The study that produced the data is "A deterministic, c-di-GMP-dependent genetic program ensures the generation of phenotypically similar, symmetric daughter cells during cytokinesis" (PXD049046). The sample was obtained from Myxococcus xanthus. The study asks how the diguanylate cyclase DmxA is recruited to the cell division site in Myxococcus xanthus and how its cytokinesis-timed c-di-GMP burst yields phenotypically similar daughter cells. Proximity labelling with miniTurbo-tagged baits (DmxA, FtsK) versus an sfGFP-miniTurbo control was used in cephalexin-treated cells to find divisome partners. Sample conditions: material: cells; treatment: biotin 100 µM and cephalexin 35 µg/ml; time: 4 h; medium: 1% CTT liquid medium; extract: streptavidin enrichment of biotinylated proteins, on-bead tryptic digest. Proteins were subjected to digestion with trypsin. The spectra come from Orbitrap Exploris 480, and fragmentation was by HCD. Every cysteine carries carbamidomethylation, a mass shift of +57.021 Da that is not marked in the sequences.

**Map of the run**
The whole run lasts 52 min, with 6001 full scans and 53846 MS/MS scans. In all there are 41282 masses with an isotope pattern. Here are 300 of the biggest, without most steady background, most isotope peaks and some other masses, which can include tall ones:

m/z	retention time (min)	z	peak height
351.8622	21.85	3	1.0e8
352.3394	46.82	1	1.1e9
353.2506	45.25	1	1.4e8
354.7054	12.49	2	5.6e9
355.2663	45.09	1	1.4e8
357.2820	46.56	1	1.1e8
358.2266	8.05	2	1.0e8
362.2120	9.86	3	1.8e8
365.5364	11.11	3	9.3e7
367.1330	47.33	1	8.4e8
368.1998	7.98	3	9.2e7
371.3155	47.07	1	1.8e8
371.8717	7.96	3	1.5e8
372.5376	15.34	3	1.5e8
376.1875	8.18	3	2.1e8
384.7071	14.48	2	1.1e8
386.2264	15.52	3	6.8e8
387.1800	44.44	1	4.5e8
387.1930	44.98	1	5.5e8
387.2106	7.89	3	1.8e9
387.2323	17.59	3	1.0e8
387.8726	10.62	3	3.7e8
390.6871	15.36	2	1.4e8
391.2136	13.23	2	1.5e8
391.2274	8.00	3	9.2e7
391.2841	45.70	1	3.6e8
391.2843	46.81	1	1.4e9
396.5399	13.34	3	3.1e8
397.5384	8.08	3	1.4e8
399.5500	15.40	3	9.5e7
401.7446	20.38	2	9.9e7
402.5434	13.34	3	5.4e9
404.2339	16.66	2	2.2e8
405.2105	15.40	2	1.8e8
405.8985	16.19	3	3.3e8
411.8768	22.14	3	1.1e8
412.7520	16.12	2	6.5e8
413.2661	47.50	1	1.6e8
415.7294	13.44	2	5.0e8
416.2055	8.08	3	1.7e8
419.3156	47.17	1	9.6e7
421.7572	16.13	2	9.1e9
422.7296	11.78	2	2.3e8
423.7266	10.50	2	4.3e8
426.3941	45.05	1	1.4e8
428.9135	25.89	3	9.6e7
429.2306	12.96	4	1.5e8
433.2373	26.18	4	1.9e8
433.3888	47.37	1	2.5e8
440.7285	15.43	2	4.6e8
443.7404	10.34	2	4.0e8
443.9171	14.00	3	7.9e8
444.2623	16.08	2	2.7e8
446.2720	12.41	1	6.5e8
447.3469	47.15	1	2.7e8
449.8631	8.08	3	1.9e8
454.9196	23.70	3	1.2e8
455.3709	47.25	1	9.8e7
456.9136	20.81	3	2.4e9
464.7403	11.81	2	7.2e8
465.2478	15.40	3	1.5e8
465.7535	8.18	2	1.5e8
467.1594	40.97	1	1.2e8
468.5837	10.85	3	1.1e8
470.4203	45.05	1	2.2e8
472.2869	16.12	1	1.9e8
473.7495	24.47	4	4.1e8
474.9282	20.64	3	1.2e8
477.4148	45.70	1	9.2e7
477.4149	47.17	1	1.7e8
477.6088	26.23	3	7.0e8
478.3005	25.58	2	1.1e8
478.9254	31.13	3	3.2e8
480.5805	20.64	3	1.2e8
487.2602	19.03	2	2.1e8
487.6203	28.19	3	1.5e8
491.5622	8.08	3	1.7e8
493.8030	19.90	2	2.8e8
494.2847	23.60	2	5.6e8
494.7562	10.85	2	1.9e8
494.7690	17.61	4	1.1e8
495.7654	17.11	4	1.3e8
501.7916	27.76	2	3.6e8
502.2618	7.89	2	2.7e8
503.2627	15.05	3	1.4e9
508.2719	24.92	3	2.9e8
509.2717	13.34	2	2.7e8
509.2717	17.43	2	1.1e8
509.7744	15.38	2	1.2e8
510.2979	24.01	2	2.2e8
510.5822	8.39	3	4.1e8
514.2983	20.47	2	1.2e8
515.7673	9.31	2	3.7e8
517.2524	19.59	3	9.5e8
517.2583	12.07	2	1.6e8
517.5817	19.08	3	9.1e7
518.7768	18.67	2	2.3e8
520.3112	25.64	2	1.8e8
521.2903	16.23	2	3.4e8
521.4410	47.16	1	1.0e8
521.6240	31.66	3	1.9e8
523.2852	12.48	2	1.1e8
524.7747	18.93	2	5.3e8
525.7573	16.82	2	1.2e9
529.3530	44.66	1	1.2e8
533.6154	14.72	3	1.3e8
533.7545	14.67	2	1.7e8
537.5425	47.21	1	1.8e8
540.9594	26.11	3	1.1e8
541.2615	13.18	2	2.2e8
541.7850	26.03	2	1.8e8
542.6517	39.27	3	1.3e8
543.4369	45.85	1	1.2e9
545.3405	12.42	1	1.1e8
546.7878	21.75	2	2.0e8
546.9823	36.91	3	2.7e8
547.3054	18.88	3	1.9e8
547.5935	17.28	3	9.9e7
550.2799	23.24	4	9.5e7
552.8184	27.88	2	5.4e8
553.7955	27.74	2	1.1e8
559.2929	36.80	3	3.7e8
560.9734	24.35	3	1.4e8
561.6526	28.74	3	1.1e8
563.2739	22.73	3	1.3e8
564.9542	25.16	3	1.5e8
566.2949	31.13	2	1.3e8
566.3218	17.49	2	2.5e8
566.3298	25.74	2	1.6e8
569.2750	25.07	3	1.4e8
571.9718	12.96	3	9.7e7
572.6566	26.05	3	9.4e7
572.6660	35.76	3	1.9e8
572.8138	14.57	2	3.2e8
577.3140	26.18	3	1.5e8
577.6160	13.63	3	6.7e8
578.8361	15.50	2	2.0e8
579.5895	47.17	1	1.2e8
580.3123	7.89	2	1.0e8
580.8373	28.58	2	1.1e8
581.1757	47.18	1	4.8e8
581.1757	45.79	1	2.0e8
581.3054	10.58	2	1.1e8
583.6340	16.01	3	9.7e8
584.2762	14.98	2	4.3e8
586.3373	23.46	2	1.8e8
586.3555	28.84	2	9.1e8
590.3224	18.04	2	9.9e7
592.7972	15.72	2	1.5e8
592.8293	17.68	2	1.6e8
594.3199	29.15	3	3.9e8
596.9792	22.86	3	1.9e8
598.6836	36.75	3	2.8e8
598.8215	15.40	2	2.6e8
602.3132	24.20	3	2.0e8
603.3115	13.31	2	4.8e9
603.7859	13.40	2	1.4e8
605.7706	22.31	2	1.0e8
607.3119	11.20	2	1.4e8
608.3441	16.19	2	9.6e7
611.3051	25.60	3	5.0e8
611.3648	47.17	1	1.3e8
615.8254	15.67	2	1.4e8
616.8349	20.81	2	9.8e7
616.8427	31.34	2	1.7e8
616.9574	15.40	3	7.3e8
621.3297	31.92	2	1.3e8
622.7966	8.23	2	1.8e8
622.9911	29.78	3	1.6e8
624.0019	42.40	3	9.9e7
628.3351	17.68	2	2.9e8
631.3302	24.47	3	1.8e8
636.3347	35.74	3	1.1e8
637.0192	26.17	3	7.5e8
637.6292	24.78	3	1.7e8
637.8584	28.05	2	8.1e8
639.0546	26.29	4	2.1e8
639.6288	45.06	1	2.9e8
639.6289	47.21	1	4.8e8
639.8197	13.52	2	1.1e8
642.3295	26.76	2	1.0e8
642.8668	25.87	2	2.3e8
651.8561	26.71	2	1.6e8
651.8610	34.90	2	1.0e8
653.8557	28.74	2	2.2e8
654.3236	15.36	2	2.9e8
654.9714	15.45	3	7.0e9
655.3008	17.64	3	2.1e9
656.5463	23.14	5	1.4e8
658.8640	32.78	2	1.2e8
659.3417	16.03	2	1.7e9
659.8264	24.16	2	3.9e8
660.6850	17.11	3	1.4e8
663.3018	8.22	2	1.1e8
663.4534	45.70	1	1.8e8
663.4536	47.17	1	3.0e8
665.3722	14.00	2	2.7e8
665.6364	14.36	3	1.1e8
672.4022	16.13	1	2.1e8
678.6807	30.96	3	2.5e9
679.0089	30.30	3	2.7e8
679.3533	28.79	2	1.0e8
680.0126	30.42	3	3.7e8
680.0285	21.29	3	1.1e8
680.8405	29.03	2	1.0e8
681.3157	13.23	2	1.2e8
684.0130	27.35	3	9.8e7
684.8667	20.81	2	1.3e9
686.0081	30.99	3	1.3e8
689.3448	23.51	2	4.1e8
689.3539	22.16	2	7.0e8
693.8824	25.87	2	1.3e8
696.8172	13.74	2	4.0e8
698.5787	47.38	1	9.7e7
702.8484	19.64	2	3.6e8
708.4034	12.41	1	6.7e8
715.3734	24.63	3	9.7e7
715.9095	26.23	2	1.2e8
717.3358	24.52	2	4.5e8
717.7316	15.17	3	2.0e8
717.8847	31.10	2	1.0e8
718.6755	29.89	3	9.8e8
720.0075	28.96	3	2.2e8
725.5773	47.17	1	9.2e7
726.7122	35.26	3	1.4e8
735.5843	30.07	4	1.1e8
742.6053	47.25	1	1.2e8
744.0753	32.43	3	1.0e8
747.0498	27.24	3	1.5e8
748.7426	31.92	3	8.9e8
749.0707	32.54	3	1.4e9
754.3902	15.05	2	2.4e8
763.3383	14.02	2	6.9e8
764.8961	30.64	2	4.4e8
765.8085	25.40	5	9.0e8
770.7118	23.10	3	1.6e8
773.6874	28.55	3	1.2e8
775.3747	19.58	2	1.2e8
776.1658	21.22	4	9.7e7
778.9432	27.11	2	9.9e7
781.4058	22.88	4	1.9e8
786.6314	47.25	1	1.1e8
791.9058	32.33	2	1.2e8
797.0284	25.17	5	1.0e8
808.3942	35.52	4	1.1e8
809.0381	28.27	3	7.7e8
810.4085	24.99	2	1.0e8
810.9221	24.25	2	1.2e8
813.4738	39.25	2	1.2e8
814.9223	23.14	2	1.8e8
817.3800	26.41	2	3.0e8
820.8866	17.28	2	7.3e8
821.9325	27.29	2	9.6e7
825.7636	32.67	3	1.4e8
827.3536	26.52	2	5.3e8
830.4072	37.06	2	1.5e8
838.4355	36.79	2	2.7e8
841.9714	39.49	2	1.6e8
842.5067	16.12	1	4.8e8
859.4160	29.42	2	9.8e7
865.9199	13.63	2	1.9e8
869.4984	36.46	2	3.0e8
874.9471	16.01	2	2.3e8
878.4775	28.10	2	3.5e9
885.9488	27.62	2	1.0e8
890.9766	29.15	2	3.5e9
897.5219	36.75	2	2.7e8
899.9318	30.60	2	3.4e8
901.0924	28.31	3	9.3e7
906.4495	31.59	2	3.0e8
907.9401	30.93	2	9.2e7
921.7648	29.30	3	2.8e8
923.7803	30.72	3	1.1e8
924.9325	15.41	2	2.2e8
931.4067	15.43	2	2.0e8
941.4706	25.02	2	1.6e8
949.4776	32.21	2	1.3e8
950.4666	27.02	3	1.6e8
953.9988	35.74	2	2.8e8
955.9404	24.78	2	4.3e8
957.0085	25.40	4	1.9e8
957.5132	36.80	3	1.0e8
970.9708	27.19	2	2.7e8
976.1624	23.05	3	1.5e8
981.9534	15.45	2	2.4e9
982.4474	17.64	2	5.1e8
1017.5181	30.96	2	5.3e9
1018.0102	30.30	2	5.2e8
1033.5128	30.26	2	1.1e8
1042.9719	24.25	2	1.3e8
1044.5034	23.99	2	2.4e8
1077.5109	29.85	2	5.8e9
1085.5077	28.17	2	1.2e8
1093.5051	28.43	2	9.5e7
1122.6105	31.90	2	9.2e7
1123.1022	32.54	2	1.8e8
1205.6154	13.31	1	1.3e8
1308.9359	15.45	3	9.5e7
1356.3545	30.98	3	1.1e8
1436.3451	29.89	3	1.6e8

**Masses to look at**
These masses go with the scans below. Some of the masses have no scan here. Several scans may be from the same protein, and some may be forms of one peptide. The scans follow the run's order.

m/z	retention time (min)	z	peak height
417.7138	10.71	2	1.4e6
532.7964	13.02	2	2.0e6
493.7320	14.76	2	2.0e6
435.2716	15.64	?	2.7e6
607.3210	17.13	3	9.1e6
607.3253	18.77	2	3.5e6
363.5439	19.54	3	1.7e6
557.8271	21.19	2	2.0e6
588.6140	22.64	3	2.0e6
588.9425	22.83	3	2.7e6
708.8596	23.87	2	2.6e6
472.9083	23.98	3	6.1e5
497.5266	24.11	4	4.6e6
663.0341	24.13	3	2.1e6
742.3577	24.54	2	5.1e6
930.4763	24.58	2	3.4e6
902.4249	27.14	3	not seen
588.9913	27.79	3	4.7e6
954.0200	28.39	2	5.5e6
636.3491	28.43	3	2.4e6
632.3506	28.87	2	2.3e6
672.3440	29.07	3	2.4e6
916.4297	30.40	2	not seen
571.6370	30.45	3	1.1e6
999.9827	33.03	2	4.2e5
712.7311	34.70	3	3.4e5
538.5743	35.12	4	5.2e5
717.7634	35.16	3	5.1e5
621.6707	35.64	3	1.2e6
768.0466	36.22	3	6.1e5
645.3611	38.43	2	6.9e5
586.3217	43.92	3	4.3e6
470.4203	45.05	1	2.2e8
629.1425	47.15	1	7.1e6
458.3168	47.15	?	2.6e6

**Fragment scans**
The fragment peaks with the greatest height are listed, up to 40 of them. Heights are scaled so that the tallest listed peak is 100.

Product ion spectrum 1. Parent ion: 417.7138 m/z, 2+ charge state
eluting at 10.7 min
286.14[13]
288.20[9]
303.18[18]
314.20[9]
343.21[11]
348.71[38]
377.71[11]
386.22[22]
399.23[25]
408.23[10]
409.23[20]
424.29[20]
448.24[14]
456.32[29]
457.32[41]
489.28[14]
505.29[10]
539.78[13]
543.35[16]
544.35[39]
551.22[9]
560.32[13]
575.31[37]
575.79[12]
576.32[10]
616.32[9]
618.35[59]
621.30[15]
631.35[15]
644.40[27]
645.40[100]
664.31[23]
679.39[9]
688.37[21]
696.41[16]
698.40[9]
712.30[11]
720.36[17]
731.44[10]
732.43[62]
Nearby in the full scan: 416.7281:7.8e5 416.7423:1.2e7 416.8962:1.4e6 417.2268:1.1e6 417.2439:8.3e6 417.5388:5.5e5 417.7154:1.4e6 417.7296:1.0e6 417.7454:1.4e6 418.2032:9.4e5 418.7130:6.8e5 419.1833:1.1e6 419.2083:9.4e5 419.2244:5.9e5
Putative peptide: none found

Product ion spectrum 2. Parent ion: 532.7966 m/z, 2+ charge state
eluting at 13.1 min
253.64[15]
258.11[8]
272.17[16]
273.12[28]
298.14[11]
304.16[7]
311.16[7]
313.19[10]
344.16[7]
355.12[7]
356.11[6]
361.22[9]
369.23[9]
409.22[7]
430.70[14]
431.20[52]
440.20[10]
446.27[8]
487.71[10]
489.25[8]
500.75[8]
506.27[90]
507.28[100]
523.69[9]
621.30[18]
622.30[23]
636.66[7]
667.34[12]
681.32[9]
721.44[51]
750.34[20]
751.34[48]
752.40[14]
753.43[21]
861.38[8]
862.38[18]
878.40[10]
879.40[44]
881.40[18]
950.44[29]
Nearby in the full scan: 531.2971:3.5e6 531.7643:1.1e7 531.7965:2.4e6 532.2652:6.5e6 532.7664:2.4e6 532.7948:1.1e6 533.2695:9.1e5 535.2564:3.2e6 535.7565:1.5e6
Putative peptide: SNAAPAALPPR
Conf.: probable, 90%
Not ruled out: n/a
From: Membrane protein (MXAN_1000, Q1DDL2)
Annotated peaks: 272.17: y2, 369.23: y3, 721.44: y7, 361.22: y7++, 273.12: b3, 344.16: b4
Another precursor seems to contribute: LAQEDPSFR, 2+, precursor 531.76. Ions: 313.19: b3, 506.27: y4, 621.30: y5, 750.34: y6, 878.40: y7

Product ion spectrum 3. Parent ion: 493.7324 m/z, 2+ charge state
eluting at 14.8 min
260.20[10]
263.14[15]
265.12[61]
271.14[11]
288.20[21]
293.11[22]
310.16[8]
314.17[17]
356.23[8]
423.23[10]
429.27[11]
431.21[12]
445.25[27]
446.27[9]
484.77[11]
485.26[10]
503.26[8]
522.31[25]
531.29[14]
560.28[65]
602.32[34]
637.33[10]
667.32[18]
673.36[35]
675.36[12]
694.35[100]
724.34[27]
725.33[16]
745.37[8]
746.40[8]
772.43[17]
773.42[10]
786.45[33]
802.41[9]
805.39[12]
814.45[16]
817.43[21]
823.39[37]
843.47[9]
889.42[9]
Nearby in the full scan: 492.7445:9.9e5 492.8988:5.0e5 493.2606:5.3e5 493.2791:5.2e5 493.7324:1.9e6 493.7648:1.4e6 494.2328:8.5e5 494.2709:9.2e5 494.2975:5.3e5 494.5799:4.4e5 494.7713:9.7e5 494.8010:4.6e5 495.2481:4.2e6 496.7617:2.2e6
Putative peptide: YEGDVTFR
Conf.: secure, 99%
Not ruled out: n/a
From: Ig-like domain-containing protein (Q84FF3)
Annotated peaks: 423.23: y3, 522.31: y4, 637.33: y5, 694.35: y6, 823.39: y7, 293.11: b2, 310.16: y5-H2O++, 805.39: y7-H2O, 265.12: a2

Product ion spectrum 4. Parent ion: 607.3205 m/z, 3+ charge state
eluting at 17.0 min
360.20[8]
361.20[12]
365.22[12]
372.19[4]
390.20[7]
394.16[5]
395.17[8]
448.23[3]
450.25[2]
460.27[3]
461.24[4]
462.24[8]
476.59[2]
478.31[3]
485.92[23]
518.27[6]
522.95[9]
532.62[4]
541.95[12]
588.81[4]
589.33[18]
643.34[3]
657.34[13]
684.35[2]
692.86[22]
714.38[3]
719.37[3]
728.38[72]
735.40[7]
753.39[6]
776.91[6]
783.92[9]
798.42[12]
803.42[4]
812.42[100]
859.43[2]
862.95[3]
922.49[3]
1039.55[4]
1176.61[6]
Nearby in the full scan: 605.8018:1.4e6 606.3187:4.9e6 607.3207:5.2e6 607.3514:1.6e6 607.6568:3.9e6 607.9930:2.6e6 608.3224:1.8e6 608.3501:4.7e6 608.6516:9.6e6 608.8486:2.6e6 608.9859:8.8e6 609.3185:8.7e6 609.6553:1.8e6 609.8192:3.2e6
Putative peptide: TNVN(deam)GGAIAVGHPLGASGAR
Conf.: uncertain, 55%
Not ruled out: n/a
From: Beta-ketothiolase (bktB, Q1D003), if the peptide is right
Annotated peaks: 390.20: y4, 461.24: y5, 518.27: y6, 922.49: y10, 753.39: y17++

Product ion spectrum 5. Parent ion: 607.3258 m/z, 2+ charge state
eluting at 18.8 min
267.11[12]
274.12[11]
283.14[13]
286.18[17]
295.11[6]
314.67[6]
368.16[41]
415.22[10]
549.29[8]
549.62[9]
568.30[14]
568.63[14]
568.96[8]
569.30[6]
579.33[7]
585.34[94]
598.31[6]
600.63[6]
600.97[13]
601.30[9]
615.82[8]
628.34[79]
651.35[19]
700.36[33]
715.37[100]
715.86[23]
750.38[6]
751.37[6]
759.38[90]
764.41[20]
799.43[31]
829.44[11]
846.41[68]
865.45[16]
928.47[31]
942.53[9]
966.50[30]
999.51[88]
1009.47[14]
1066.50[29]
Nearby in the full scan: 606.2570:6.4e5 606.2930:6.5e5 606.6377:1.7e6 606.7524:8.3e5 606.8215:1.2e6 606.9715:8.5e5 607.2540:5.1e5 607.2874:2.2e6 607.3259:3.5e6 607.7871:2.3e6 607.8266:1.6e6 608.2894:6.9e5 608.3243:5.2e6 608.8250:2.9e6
Putative peptide: TLAEVDPEIAR
Conf.: secure, 99%
Not ruled out: n/a
From: Serine hydroxymethyltransferase (glyA, Q1D345)
Annotated peaks: 585.34: y5, 700.36: y6, 799.43: y7, 928.47: y8, 999.51: y9, 286.18: b3, 415.22: b4
Another precursor seems to contribute: FGYMSPEQVR, 2+, precursor 607.29. Ions: 368.16: b3, 628.34: y5, 715.37: y6, 846.41: y7, 1009.47: y8, 1066.50: y9

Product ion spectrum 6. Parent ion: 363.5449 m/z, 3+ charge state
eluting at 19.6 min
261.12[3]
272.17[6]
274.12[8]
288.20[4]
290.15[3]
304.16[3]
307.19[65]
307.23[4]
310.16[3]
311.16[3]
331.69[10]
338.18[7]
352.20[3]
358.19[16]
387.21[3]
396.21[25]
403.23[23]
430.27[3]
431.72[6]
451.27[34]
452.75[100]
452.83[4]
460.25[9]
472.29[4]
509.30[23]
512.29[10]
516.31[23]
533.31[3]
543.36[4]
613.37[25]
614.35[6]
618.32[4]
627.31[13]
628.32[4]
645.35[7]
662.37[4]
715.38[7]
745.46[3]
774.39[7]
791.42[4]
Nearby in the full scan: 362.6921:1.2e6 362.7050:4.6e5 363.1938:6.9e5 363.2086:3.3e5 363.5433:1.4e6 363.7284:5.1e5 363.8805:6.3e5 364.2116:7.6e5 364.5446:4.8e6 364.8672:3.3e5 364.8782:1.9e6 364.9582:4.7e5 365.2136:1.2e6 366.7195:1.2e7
Putative peptide: ALIESFRPR
Conf.: secure, 99%
Not ruled out: n/a
From: Elongation factor G-binding protein C-terminal treble-clef zinc-finger domain-containing protein (MXAN_2271, Q1DA31)
Annotated peaks: 272.17: y2, 662.37: y5, 331.69: y5++, 791.42: y6, 396.21: y6++, 452.75: y7++, 509.30: y8++, 645.35: y5-NH3, 774.39: y6-NH3, 387.21: y6-H2O++

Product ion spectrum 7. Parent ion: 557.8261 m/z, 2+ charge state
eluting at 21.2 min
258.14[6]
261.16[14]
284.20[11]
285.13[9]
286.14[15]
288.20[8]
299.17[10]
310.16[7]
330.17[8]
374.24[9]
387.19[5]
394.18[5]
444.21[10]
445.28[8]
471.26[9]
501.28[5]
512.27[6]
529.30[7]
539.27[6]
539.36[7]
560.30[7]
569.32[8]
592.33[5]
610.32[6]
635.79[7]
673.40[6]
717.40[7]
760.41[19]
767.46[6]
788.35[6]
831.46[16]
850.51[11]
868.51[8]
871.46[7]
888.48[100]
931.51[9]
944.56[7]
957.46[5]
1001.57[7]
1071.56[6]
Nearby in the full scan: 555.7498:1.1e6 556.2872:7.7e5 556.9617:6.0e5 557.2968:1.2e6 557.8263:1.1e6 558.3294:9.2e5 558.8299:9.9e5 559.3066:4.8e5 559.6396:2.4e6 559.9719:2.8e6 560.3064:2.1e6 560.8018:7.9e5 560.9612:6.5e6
Putative peptide: LIGASLDAINK
Conf.: secure, 99%
Not ruled out: n/a
From: Carbamoyl phosphate synthase large chain (carB, Q1D6Y8)
Annotated peaks: 261.16: y2, 374.24: y3, 445.28: y4, 560.30: y5, 673.40: y6, 760.41: y7, 831.46: y8, 888.48: y9, 1001.57: y10, 501.28: y10++, 284.20: b3, 871.46: y9-NH3, 299.17: internal-AIN, 387.19: internal-ASLD

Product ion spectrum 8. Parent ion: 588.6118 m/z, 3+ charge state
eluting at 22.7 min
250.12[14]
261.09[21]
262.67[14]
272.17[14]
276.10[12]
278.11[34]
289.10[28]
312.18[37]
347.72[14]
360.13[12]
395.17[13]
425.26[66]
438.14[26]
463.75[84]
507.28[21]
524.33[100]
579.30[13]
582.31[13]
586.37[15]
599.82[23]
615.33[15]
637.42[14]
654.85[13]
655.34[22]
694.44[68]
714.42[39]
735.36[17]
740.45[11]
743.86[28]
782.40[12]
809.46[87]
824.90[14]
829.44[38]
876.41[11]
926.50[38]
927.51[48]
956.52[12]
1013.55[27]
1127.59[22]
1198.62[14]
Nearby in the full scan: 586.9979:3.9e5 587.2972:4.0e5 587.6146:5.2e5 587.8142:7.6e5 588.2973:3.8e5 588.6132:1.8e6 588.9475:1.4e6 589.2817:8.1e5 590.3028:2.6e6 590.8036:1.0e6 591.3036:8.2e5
Putative peptide: YNCQANGFDGIVLHR
Conf.: secure, 99%
Not ruled out: n/a
From: Ig-like domain-containing protein (Q84FF3)
Annotated peaks: 312.18: y2, 425.26: y3, 524.33: y4, 262.67: y4++, 637.42: y5, 694.44: y6, 347.72: y6++, 809.46: y7, 956.52: y8, 1013.55: y9, 507.28: y9++, 1127.59: y10, 1198.62: y11, 599.82: y11++, 743.86: y13++, 278.11: b2, 438.14: b3, 654.85: y12-H2O++, 655.34: y12-NH3++, 735.36: y13-NH3++, 261.09: b2-NH3, 250.12: a2, 289.10: internal-CQ, 360.13: internal-CQA

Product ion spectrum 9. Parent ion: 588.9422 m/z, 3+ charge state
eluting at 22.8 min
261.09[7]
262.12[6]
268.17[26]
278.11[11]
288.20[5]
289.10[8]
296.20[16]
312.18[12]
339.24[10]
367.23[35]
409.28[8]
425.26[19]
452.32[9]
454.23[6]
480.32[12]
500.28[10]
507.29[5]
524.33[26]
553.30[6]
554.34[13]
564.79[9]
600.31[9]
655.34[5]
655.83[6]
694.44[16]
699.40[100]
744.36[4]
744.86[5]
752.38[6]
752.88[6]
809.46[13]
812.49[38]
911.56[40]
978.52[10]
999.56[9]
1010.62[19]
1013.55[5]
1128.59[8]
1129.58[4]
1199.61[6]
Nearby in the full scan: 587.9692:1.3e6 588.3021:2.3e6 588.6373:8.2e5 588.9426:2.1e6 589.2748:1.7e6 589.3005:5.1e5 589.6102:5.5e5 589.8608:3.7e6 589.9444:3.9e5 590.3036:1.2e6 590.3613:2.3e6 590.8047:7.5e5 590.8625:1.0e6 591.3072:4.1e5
Compared with scan 8, the neutral mass is about 0.99 Da heavier. The peaks in common include scan 8's b2, y2, y3, y4, y6, y7, y9 and y9++. Shifted by that mass, divided by the ion's charge: that scan's y10 to 1128.59, y11 to 1199.61, y11++ to 600.31, y13++ to 744.36.
Putative peptide: YNCQAN(deam)GFDGIVLHR
Conf.: secure, 99%
Not ruled out: n/a
From: Ig-like domain-containing protein (Q84FF3)
Annotated peaks: 312.18: y2, 425.26: y3, 524.33: y4, 694.44: y6, 809.46: y7, 1013.55: y9, 507.29: y9++, 1128.59: y10, 564.79: y10++, 1199.61: y11, 600.31: y11++, 744.36: y13++, 278.11: b2, 655.34: y12-H2O++, 655.83: y12-NH3++, 261.09: b2-NH3, 744.86: y13++ isotope

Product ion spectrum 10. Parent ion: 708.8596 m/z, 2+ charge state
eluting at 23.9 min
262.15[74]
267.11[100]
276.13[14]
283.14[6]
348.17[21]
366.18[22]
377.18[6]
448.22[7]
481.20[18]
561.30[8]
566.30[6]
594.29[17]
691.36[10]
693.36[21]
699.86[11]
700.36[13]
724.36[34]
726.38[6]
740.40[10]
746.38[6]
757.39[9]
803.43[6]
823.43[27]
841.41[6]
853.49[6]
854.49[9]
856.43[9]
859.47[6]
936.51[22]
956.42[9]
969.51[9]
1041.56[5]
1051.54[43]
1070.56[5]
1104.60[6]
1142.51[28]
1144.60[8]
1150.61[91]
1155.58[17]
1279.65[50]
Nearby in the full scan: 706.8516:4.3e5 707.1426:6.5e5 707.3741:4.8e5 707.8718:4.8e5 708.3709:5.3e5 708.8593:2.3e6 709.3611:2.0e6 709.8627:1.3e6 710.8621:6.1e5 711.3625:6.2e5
Putative peptide: HEVDLVYLADSR
Conf.: secure, 99%
Not ruled out: n/a
From: PCI domain-containing protein (BHS09_08030, A0AAE6FXT8)
Annotated peaks: 262.15: y2, 377.18: y3, 448.22: y4, 561.30: y5, 724.36: y6, 823.43: y7, 936.51: y8, 1051.54: y9, 1150.61: y10, 1279.65: y11, 267.11: b2, 366.18: b3, 481.20: b4, 594.29: b5, 693.36: b6, 856.43: b7, 969.51: b8, 1155.58: b10, 348.17: b3-H2O, 566.30: a5, 699.86: precursor-H2O++, 700.36: precursor-H2O++ isotope

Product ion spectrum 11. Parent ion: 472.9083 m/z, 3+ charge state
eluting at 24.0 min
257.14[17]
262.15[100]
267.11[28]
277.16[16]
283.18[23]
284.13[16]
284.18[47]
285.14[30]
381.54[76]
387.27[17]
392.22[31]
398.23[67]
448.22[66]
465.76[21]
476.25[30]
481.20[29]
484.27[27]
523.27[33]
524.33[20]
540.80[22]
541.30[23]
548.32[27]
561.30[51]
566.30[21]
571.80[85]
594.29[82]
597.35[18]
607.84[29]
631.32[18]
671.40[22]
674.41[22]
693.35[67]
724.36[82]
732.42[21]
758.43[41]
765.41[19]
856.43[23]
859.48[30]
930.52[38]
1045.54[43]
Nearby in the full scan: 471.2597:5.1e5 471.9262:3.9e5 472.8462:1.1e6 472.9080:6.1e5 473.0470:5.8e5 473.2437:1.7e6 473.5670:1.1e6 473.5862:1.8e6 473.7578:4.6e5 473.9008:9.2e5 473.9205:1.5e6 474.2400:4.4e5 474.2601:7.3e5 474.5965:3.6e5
Same neutral mass as scan 10, in a different charge state and at about the same time. Shared peaks include that scan's b4, b5, b6, b7, y2, y4, y5 and y6.
Putative peptide: HEVDLVYLADSR
Conf.: secure, 99%
Not ruled out: n/a
From: PCI domain-containing protein (BHS09_08030, A0AAE6FXT8)
Annotated peaks: 262.15: y2, 448.22: y4, 561.30: y5, 724.36: y6, 267.11: b2, 481.20: b4, 594.29: b5, 693.35: b6, 856.43: b7, 631.32: y11-H2O++, 476.25: b8-H2O++

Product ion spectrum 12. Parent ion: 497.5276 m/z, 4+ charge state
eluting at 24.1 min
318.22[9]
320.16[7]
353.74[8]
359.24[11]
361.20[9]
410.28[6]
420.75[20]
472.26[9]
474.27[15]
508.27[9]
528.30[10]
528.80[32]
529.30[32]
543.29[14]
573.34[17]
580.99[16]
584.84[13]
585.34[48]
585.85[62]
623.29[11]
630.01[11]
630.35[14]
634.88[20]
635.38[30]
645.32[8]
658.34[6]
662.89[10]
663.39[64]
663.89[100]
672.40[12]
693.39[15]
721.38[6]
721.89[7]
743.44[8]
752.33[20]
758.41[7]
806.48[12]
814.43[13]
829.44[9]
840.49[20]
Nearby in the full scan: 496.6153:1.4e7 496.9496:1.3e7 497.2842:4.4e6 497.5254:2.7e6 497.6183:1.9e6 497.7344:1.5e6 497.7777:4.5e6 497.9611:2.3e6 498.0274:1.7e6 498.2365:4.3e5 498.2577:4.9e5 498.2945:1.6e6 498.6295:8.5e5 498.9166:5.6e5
Putative peptide: VFISVKDDDKPAVVDLAR
Conf.: secure, 99%
Not ruled out: n/a
From: Carbamoyl phosphate synthase large chain (carB, Q1D6Y8)
Annotated peaks: 359.24: y3, 474.27: y4, 573.34: y5, 672.40: y6, 743.44: y7, 840.49: y8, 420.75: y8++, 721.38: y13++, 814.43: y15++, 543.29: y15+++, 580.99: y16+++, 630.01: y17+++, 658.34: b12++, 472.26: b13+++, 630.35: y17+++ isotope

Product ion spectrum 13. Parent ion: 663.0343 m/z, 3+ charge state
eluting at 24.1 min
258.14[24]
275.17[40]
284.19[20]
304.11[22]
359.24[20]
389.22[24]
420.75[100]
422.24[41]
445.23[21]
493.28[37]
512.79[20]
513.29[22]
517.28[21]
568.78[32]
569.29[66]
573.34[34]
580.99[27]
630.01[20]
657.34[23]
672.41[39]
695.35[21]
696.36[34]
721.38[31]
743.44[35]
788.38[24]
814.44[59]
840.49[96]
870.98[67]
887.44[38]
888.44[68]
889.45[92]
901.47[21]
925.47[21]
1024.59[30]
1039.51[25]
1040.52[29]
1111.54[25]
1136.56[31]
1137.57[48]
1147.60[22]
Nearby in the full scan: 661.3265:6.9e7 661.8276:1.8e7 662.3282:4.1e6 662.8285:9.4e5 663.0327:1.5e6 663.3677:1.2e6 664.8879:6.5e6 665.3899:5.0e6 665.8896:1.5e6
Same neutral mass as scan 12, in a different charge state and at about the same time. The peaks in common include that scan's y6, y7, y8, y8++, y13++, y15++, y16+++ and y17+++.
Putative peptide: VFISVKDDDKPAVVDLAR
Conf.: secure, 99%
Not ruled out: n/a
From: Carbamoyl phosphate synthase large chain (carB, Q1D6Y8)
Annotated peaks: 359.24: y3, 573.34: y5, 672.41: y6, 743.44: y7, 840.49: y8, 420.75: y8++, 657.34: y12++, 721.38: y13++, 814.44: y15++, 870.98: y16++, 580.99: y16+++, 630.01: y17+++, 1147.60: b10, 887.44: b8-NH3

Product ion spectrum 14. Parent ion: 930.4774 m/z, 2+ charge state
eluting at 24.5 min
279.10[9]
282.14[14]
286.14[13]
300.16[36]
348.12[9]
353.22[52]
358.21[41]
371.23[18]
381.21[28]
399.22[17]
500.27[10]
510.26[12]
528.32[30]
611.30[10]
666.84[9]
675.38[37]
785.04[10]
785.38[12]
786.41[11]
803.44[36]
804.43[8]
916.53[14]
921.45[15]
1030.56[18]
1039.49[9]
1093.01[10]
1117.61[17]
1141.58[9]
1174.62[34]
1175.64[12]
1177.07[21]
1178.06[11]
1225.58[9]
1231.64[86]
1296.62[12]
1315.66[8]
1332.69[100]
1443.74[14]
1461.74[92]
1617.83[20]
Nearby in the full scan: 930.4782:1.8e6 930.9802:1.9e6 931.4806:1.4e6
Putative peptide: EIGVETGGSNIQFGINPK
Conf.: secure, 99%
Not ruled out: n/a
From: Carbamoyl phosphate synthase large chain (carB, Q1D6Y8)
Annotated peaks: 358.21: y3, 528.32: y5, 675.38: y6, 803.44: y7, 916.53: y8, 1030.56: y9, 1117.61: y10, 1174.62: y11, 1231.64: y12, 1332.69: y13, 666.84: y13++, 1461.74: y14, 1617.83: y16, 300.16: b3, 399.22: b4, 786.41: y7-NH3, 1315.66: y13-NH3, 1443.74: y14-H2O, 282.14: b3-H2O, 381.21: b4-H2O, 510.26: b5-H2O, 611.30: b6-H2O, 1039.49: b11-H2O, 371.23: a4, 286.14: internal-GVE

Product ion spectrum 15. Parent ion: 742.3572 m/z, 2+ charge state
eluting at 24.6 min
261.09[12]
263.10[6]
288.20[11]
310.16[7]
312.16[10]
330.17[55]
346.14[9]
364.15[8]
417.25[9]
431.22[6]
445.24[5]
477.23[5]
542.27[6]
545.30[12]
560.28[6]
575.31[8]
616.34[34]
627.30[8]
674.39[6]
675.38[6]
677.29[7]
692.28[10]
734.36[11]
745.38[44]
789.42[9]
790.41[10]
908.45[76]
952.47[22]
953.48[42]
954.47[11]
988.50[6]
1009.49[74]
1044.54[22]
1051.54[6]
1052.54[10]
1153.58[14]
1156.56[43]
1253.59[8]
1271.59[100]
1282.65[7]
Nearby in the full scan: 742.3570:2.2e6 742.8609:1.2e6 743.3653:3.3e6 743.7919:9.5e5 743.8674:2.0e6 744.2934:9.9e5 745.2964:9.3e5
Putative peptide: AMETVYDVASLER
Conf.: probable, 90%
Not ruled out: n/a
From: Carbamoyl phosphate synthase large chain (carB, Q1D6Y8)
Annotated peaks: 417.25: y3, 575.31: y5, 674.39: y6, 789.42: y7, 952.47: y8, 1051.54: y9, 677.29: b6-H2O

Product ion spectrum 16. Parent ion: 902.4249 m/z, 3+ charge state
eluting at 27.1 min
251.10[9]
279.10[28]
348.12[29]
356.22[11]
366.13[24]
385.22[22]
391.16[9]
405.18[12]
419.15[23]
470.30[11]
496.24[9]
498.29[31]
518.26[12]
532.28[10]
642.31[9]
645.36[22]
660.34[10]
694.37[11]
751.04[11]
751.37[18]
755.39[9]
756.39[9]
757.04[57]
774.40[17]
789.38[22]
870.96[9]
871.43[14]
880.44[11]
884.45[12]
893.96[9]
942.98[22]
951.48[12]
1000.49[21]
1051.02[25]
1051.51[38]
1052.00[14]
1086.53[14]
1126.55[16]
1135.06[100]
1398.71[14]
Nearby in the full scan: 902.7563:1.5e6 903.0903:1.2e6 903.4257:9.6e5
Putative peptide: no confident match

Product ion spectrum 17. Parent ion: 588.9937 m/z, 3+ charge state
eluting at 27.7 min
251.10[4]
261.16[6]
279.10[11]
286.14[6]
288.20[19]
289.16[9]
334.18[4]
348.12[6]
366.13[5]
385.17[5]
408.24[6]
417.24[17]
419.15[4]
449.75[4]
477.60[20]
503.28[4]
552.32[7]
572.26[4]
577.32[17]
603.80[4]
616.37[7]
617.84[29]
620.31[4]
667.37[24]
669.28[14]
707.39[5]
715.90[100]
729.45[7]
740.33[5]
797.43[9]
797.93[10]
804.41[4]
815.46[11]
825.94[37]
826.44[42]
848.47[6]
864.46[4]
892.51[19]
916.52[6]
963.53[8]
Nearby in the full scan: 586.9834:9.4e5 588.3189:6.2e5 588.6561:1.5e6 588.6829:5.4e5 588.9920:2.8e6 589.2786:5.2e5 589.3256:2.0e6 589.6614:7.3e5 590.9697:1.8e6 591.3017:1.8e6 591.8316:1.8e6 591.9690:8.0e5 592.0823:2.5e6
Putative peptide: IGYPVMVRPSYVLGGR with an M+1 precursor
Conf.: secure, 99%
Not ruled out: n/a
From: Carbamoyl phosphate synthase large chain (carB, Q1D6Y8)
Annotated peaks: 289.16: y3, 848.47: y8, 552.32: y10++, 617.84: y11++, 667.37: y12++, 715.90: y13++, 477.60: y13+++, 797.43: y14++, 825.94: y15++, 334.18: b3, 916.52: b8, 707.39: y13-NH3++, 449.75: b8-H2O++, 251.10: internal-SY, 797.93: y14++ isotope, 826.44: y15++ isotope

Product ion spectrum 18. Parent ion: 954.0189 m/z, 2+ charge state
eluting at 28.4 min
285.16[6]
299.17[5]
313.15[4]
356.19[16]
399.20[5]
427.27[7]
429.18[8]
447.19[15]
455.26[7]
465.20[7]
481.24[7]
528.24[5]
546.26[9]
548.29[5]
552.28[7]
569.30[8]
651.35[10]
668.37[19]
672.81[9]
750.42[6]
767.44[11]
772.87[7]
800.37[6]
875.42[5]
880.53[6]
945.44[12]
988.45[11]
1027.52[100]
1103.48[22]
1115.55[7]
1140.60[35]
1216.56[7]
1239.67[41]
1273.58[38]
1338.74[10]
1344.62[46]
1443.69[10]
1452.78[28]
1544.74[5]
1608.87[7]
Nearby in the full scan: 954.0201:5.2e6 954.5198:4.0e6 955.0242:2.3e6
Putative peptide: AVQGVNVVIPGEVLANDGR
Conf.: probable, 90%
Not ruled out: n/a
From: Ig-like domain-containing protein (Q84FF3)
Annotated peaks: 1027.52: y10, 1140.60: y11, 1239.67: y12, 1338.74: y13, 1452.78: y14, 1608.87: y16, 299.17: b3, 356.19: b4, 455.26: b5, 569.30: b6, 668.37: b7, 767.44: b8, 880.53: b9, 552.28: b6-NH3, 651.35: b7-NH3, 750.42: b8-NH3, 427.27: a5, 285.16: internal-VQG, 399.20: internal-QGVN

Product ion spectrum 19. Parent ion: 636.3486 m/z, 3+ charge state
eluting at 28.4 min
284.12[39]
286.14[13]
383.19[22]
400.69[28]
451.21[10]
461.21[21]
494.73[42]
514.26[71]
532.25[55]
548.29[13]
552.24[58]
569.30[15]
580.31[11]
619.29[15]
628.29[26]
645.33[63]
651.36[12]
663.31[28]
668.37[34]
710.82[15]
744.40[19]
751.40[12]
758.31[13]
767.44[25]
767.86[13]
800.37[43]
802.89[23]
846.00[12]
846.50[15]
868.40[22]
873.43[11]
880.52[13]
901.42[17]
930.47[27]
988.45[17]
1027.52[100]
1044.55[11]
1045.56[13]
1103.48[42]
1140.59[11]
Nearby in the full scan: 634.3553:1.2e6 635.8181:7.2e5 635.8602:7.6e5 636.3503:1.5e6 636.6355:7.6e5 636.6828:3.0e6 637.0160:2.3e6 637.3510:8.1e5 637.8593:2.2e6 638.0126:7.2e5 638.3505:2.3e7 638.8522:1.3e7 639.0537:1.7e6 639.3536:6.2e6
Same neutral mass as scan 18, in a different charge state and at about the same time. Shared peaks include scan 18's b6, b7, b8, b9, y10 and y11.
Putative peptide: AVQGVNVVIPGEVLANDGR
Conf.: secure, 99%
Not ruled out: n/a
From: Ig-like domain-containing protein (Q84FF3)
Annotated peaks: 461.21: y4, 532.25: y5, 645.33: y6, 744.40: y7, 930.47: y9, 1027.52: y10, 514.26: y10++, 1140.59: y11, 569.30: b6, 668.37: b7, 767.44: b8, 880.52: b9, 284.12: internal-PGE, 286.14: internal-GEV, 383.19: internal-PGEV

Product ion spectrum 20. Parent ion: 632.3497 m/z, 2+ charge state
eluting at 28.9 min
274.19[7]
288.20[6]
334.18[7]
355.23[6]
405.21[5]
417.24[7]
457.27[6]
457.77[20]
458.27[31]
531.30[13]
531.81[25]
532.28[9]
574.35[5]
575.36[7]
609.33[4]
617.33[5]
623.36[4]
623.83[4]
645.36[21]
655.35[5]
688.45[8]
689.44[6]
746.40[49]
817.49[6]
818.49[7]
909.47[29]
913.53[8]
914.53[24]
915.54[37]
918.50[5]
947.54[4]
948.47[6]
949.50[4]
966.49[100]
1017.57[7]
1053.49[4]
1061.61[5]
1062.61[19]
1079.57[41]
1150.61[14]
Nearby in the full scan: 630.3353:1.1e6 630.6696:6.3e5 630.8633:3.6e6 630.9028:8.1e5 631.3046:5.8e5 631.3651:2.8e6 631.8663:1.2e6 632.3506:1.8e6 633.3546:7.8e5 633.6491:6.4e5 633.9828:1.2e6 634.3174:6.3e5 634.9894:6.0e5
Putative peptide: LALGYTLDELR
Conf.: secure, 99%
Not ruled out: n/a
From: Carbamoyl phosphate synthase large chain (carB, Q1D6Y8)
Annotated peaks: 288.20: y2, 417.24: y3, 645.36: y5, 746.40: y6, 909.47: y7, 966.49: y8, 1079.57: y9, 1150.61: y10, 355.23: b4, 948.47: y8-H2O, 334.18: internal-LGY, 405.21: internal-ALGY

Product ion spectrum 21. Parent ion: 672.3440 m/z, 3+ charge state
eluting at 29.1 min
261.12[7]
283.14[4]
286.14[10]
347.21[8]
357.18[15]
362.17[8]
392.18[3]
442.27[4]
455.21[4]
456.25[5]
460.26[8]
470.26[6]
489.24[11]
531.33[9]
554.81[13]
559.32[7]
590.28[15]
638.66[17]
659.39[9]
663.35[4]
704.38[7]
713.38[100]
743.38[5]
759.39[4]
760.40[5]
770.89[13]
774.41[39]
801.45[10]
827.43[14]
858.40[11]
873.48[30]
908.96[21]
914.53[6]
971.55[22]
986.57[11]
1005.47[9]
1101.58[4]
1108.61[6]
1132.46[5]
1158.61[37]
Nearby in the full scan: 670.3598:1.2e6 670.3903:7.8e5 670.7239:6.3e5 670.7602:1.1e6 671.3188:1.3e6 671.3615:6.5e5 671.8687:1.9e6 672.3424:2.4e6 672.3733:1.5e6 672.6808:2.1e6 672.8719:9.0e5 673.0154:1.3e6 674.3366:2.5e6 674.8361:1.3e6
Putative peptide: TPYLDPGYHGLELVAVDR
Conf.: secure, 99%
Not ruled out: n/a
From: Ig-like domain-containing protein (Q84FF3)
Annotated peaks: 460.26: y4, 559.32: y5, 801.45: y7, 914.53: y8, 971.55: y9, 1108.61: y10, 554.81: y10++, 713.38: y13++, 770.89: y14++, 827.43: y15++, 908.96: y16++, 638.66: y17+++, 362.17: b3, 590.28: b5, 704.38: y13-H2O++, 261.12: internal-PY, 286.14: internal-AVD, 392.18: internal-YLD, 455.21: internal-PGYH, 489.24: internal-PYLD
Another precursor seems to contribute: AIGDLVDQALTAR, 2+, precursor 671.87. Ions: 347.21: y3, 357.18: b4, 470.26: b5, 659.39: y6, 774.41: y7, 873.48: y8, 986.57: y9, 1101.58: y10, 1158.61: y11

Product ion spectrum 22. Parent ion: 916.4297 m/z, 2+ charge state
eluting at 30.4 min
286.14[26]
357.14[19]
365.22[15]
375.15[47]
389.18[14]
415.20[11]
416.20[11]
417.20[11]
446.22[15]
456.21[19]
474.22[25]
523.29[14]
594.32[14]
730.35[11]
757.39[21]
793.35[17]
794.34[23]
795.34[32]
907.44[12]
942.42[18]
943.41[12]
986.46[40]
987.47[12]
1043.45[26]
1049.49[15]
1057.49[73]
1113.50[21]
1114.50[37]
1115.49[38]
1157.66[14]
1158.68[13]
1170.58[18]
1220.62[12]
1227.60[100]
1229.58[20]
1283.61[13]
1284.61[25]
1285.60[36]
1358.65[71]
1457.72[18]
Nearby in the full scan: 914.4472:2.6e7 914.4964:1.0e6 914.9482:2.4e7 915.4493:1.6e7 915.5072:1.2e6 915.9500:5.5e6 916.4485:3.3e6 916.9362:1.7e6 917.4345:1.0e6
Putative peptide: STGEVMGLANDYASAFAK
Conf.: secure, 99%
Not ruled out: n/a
From: Carbamoyl phosphate synthase large chain (carB, Q1D6Y8)
Annotated peaks: 365.22: y3, 523.29: y5, 594.32: y6, 757.39: y7, 986.46: y9, 1057.49: y10, 1170.58: y11, 1227.60: y12, 1358.65: y13, 1457.72: y14, 375.15: b4, 474.22: b5, 357.14: b4-H2O, 456.21: b5-H2O, 446.22: a5, 286.14: internal-GEV

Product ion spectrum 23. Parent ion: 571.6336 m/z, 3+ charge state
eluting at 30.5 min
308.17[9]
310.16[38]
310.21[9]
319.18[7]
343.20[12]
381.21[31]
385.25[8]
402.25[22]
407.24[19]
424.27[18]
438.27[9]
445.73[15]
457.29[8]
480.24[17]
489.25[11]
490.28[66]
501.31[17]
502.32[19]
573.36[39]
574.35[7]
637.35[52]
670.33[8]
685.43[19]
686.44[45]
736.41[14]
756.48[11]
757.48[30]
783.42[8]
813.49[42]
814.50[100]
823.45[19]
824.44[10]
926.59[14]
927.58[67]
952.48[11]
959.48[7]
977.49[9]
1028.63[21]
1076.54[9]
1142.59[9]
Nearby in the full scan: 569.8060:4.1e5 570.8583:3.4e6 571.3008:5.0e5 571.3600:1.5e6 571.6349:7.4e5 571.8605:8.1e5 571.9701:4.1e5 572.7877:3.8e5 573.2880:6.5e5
Putative peptide: HVAVK(bio)ESVFPFAR
Conf.: probable, 90%
Not ruled out: n/a
From: Carbamoyl phosphate synthase large chain (carB, Q1D6Y8)
Annotated peaks: 490.28: y4, 637.35: y5, 319.18: y5++, 736.41: y6, 823.45: y7, 952.48: y8, 308.17: b3, 407.24: b4, 381.21: b5++, 445.73: b6++, 977.49: b7, 489.25: b7++, 1076.54: b8, 959.48: b7-H2O, 480.24: b7-H2O++, 670.33: internal-VK(bio)ES

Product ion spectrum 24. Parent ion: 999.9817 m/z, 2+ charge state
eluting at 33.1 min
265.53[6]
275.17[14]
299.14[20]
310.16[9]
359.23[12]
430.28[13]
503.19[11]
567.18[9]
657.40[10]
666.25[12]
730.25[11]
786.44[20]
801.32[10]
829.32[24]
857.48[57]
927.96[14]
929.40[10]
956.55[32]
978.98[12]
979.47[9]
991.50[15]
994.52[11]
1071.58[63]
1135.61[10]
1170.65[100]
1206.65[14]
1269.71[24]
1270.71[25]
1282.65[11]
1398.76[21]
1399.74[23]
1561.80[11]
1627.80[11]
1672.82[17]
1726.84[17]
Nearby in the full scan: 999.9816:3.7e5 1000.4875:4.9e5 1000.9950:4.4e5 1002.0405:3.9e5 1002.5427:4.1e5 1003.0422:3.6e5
Putative peptide: YYGGCEVVDVAENLAIAR
Conf.: secure, 99%
Not ruled out: n/a
From: Serine hydroxymethyltransferase (glyA, Q1D345)
Annotated peaks: 359.23: y3, 430.28: y4, 657.40: y6, 786.44: y7, 857.48: y8, 956.55: y9, 1071.58: y10, 1170.65: y11, 1269.71: y12, 1398.76: y13, 1672.82: y16, 730.25: b6, 829.32: b7, 299.14: a2, 1270.71: y12 isotope

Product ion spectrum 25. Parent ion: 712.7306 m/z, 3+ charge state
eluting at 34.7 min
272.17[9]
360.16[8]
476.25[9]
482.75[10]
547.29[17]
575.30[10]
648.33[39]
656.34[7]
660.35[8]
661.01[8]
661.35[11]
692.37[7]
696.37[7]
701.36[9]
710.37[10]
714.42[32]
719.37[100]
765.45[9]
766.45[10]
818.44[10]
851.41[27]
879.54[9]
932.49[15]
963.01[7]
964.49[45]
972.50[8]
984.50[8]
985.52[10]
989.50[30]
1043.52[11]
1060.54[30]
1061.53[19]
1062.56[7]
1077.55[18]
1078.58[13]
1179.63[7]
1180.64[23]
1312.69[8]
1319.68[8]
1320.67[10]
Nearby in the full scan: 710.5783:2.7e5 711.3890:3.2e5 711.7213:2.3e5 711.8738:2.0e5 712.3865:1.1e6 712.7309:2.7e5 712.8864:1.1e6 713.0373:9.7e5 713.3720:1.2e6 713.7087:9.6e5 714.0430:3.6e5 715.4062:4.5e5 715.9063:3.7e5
Putative peptide: no reliable match
Several fragments fit a peptide of similar m/z: KNFQGFELIAGNVATAEATR, 3+, precursor 713.04. Ions: 476.25: y4, 547.29: y5, 648.33: y6, 719.37: y7, 818.44: y8, 851.41: b7, 964.49: b8, 989.50: y10, 1060.54: y11, 1319.68: b12

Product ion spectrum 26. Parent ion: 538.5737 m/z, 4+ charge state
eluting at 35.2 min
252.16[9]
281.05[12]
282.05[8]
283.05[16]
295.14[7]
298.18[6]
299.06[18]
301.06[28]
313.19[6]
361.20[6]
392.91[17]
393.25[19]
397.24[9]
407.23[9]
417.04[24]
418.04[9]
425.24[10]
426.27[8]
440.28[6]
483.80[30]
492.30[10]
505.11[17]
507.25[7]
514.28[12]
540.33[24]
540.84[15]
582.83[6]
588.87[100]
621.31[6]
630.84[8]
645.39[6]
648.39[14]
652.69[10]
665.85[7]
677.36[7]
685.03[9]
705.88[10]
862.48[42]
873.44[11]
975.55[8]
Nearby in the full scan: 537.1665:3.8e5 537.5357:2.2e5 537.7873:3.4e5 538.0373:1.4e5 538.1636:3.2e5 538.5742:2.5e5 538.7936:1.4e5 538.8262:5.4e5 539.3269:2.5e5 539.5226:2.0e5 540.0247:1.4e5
Putative peptide: HLQIVGVDIPLSVVPVRPGR
Conf.: probable, 90%
Not ruled out: n/a
From: HPr kinase/phosphorylase (hprK, Q1CY36)
Annotated peaks: 440.28: y8++, 483.80: y9++, 540.33: y10++, 588.87: y11++, 392.91: y11+++, 645.39: y12++, 492.30: b4, 648.39: b6, 862.48: b8, 975.55: b9, 361.20: b3-H2O, 298.18: internal-PLS, 397.24: internal-PLSV, 425.24: internal-VDIP, 393.25: y11+++ isotope

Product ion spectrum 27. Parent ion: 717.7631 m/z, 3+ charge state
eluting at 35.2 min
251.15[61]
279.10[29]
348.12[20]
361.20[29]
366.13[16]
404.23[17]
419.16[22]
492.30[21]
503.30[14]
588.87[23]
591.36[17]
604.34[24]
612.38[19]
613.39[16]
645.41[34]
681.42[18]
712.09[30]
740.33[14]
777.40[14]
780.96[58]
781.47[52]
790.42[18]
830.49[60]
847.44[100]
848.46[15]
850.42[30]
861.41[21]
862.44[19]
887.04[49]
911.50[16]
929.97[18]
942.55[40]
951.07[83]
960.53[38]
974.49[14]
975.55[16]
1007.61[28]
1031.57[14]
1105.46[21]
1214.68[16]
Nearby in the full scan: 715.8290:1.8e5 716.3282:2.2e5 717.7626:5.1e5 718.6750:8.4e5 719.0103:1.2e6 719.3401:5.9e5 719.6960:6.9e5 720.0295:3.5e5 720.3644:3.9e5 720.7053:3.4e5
The same neutral mass as scan 26, at another charge and at about the same time. The peaks in common include scan 26's b4, b9, y11++ and y12++.
Putative peptide: HLQIVGVDIPLSVVPVRPGR
Conf.: probable, 90%
Not ruled out: n/a
From: HPr kinase/phosphorylase (hprK, Q1CY36)
Annotated peaks: 681.42: y6, 588.87: y11++, 645.41: y12++, 780.96: y15++, 830.49: y16++, 887.04: y17++, 951.07: y18++, 1007.61: y19++, 251.15: b2, 492.30: b4, 591.36: b5, 975.55: b9, 942.55: y18-NH3++, 361.20: b3-H2O, 712.09: precursor-NH3+++
Another precursor seems to contribute: YDSAPATDGSGTALGWTVAWK, 3+, precursor 718.68. Ions: 279.10: b2, 366.13: b3, 404.23: y3, 503.30: y4, 604.34: y5, 847.44: y7, 960.53: y8

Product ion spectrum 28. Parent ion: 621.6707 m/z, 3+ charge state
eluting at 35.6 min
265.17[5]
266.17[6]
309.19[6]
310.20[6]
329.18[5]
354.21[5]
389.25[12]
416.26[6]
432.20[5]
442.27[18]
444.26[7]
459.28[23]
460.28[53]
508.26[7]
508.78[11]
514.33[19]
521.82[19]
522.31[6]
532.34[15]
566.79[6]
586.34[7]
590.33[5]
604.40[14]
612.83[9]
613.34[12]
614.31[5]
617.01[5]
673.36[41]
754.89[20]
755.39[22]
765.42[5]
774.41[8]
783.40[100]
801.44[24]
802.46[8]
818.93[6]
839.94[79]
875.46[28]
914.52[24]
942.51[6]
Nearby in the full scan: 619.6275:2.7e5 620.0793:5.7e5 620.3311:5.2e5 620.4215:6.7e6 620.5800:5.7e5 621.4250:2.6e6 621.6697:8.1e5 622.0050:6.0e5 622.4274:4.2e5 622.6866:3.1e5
Putative peptide: LALGYTLDELRNDITR
Conf.: secure, 99%
Not ruled out: n/a
From: Carbamoyl phosphate synthase large chain (carB, Q1D6Y8)
Annotated peaks: 389.25: y3, 444.26: y7++, 508.78: y8++, 673.36: y11++, 754.89: y12++, 783.40: y13++, 839.94: y14++, 875.46: y15++, 774.41: y13-H2O++, 755.39: y12++ isotope

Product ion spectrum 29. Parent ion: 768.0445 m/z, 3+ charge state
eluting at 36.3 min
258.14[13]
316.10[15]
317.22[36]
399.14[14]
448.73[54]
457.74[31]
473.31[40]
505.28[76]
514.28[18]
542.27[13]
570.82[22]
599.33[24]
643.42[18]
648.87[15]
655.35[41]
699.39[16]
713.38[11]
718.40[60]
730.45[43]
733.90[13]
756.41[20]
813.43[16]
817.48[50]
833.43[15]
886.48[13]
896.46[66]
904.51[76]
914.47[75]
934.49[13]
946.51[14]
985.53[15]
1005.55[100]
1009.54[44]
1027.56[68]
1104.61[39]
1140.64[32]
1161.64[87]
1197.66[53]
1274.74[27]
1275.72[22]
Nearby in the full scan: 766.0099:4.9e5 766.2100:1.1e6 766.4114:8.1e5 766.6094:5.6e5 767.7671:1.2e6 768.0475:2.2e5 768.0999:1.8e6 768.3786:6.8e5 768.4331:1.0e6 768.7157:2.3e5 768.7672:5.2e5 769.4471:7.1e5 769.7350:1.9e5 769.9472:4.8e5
Putative peptide: EGM(ox)TVEDVHALSAIDPWFLR
Conf.: probable, 90%
Not ruled out: n/a
From: Carbamoyl phosphate synthase large chain (carB, Q1D6Y8)
Annotated peaks: 718.40: y5, 833.43: y6, 946.51: y7, 713.38: y12++, 934.49: y16++, 316.10: b3-H2O
Another precursor seems to contribute: HGIYALTGTIIGVTSSSAVGVAVK, 3+, precursor 767.76. Ions: 317.22: y3, 473.31: y5, 542.27: b5, 655.35: b6, 730.45: y8, 817.48: y9, 904.51: y10, 914.47: b9, 1005.55: y11, 1027.56: b10, 1140.64: b11, 1161.64: y13, 1197.66: b12, 1274.74: y14

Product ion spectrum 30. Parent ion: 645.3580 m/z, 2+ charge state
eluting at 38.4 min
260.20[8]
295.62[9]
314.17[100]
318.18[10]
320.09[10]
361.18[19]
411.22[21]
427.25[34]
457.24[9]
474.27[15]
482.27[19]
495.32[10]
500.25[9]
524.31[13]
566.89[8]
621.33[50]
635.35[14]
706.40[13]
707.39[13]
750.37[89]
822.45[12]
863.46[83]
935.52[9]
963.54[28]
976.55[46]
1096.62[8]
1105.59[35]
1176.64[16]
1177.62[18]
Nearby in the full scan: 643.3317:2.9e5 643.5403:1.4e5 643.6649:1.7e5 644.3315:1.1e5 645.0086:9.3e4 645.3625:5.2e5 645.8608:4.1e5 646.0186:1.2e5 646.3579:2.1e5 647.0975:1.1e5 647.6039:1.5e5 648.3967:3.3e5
Putative peptide: LAELLEFLDAR
Conf.: secure, 99%
Not ruled out: n/a
From: Aspartokinase (BHS09_24445, A0AAE6G2N1)
Annotated peaks: 361.18: y3, 474.27: y4, 621.33: y5, 750.37: y6, 863.46: y7, 976.55: y8, 1105.59: y9, 1176.64: y10, 314.17: b3, 427.25: b4, 457.24: y4-NH3

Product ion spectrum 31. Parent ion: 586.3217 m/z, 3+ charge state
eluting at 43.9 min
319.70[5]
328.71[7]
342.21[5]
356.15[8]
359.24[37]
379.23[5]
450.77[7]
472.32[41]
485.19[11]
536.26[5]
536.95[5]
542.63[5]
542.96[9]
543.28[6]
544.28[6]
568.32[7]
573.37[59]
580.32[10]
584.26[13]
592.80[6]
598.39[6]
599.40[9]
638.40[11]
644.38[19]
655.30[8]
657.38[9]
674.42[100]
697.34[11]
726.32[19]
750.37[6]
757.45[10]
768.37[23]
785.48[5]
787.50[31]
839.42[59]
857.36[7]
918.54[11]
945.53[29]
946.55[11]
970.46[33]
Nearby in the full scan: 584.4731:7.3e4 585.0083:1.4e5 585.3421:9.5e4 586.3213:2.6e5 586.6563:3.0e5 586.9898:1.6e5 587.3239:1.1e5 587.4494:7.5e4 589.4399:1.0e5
Putative peptide: LPEEEVAAMLTTLIAR
Conf.: secure, 99%
Not ruled out: n/a
From: PCI domain-containing protein (BHS09_08030, A0AAE6FXT8)
Annotated peaks: 359.24: y3, 472.32: y4, 573.37: y5, 674.42: y6, 787.50: y7, 918.54: y8, 697.34: b6, 768.37: b7, 839.42: b8, 970.46: b9, 342.21: y3-NH3, 328.71: y6-H2O++, 450.77: y8-H2O++, 750.37: b7-H2O, 580.32: precursor-H2O+++, 356.15: internal-PEE, 485.19: internal-PEEE, 655.30: internal-PEEEVA

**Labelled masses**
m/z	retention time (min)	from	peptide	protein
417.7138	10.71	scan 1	unlabelled	-
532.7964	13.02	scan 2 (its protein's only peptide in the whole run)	SNAAPAALPPR	Membrane protein (Q1DDL2) (rests on one peptide)
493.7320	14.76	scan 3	YEGDVTFR	Ig-like domain-containing protein (Q84FF3)
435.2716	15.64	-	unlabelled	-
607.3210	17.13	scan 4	TNVN(deam)GGAIAVGHPLGASGAR (uncertain)	bktB, if the peptide is right
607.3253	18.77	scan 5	TLAEVDPEIAR	glyA
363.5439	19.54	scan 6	ALIESFRPR	Elongation factor G-binding protein C-terminal treble-clef zinc-finger domain-containing protein (Q1DA31)
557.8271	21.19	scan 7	LIGASLDAINK	carB
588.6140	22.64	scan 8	YNCQANGFDGIVLHR	Ig-like domain-containing protein (Q84FF3)
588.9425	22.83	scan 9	YNCQAN(deam)GFDGIVLHR	Ig-like domain-containing protein (Q84FF3)
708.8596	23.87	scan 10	HEVDLVYLADSR	PCI domain-containing protein (A0AAE6FXT8)
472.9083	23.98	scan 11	HEVDLVYLADSR	PCI domain-containing protein (A0AAE6FXT8)
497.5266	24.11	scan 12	VFISVKDDDKPAVVDLAR	carB
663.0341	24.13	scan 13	VFISVKDDDKPAVVDLAR	carB
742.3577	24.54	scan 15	AMETVYDVASLER	carB
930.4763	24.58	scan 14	EIGVETGGSNIQFGINPK	carB
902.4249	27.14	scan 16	unlabelled	-
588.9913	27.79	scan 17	IGYPVMVRPSYVLGGR with an M+1 precursor	carB
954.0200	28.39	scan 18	AVQGVNVVIPGEVLANDGR	Ig-like domain-containing protein (Q84FF3)
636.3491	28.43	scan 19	AVQGVNVVIPGEVLANDGR	Ig-like domain-containing protein (Q84FF3)
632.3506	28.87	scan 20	LALGYTLDELR	carB
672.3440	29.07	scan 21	TPYLDPGYHGLELVAVDR	Ig-like domain-containing protein (Q84FF3)
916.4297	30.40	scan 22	STGEVMGLANDYASAFAK	carB
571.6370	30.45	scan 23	HVAVK(bio)ESVFPFAR	carB
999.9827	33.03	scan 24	YYGGCEVVDVAENLAIAR	glyA
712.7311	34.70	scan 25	unlabelled	-
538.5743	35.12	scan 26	HLQIVGVDIPLSVVPVRPGR	hprK
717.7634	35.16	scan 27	HLQIVGVDIPLSVVPVRPGR	hprK
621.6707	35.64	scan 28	LALGYTLDELRNDITR	carB
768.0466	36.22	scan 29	EGM(ox)TVEDVHALSAIDPWFLR	carB
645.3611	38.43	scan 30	LAELLEFLDAR	Aspartokinase (A0AAE6G2N1)
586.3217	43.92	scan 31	LPEEEVAAMLTTLIAR	PCI domain-containing protein (A0AAE6FXT8)
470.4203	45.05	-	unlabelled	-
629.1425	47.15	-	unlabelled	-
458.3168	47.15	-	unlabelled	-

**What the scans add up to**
- Scans 3, 8, 9, 18, 19 and 21: 4 peptides of Ig-like domain-containing protein (Q84FF3). These scans cover residues 32-39, 52-85 and 184-201 of its 344 residues.
- Scans 5 and 24: 2 peptides of Serine hydroxymethyltransferase (glyA, Q1D345). These scans cover residues 6-16 and 63-80 of its 418 residues.
- Scans 7, 12, 13, 14, 15, 17, 20, 22, 23, 28 and 29: 10 peptides of Carbamoyl phosphate synthase large chain (carB, Q1D6Y8). These scans cover residues 115-125, 274-291, 326-341, 445-464, 708-736, 888-900, 914-931 and 946-963 of its 1083 residues.
- Scans 10, 11 and 31: 2 peptides of PCI domain-containing protein (BHS09_08030, A0AAE6FXT8). These scans cover residues 96-123 of its 171 residues.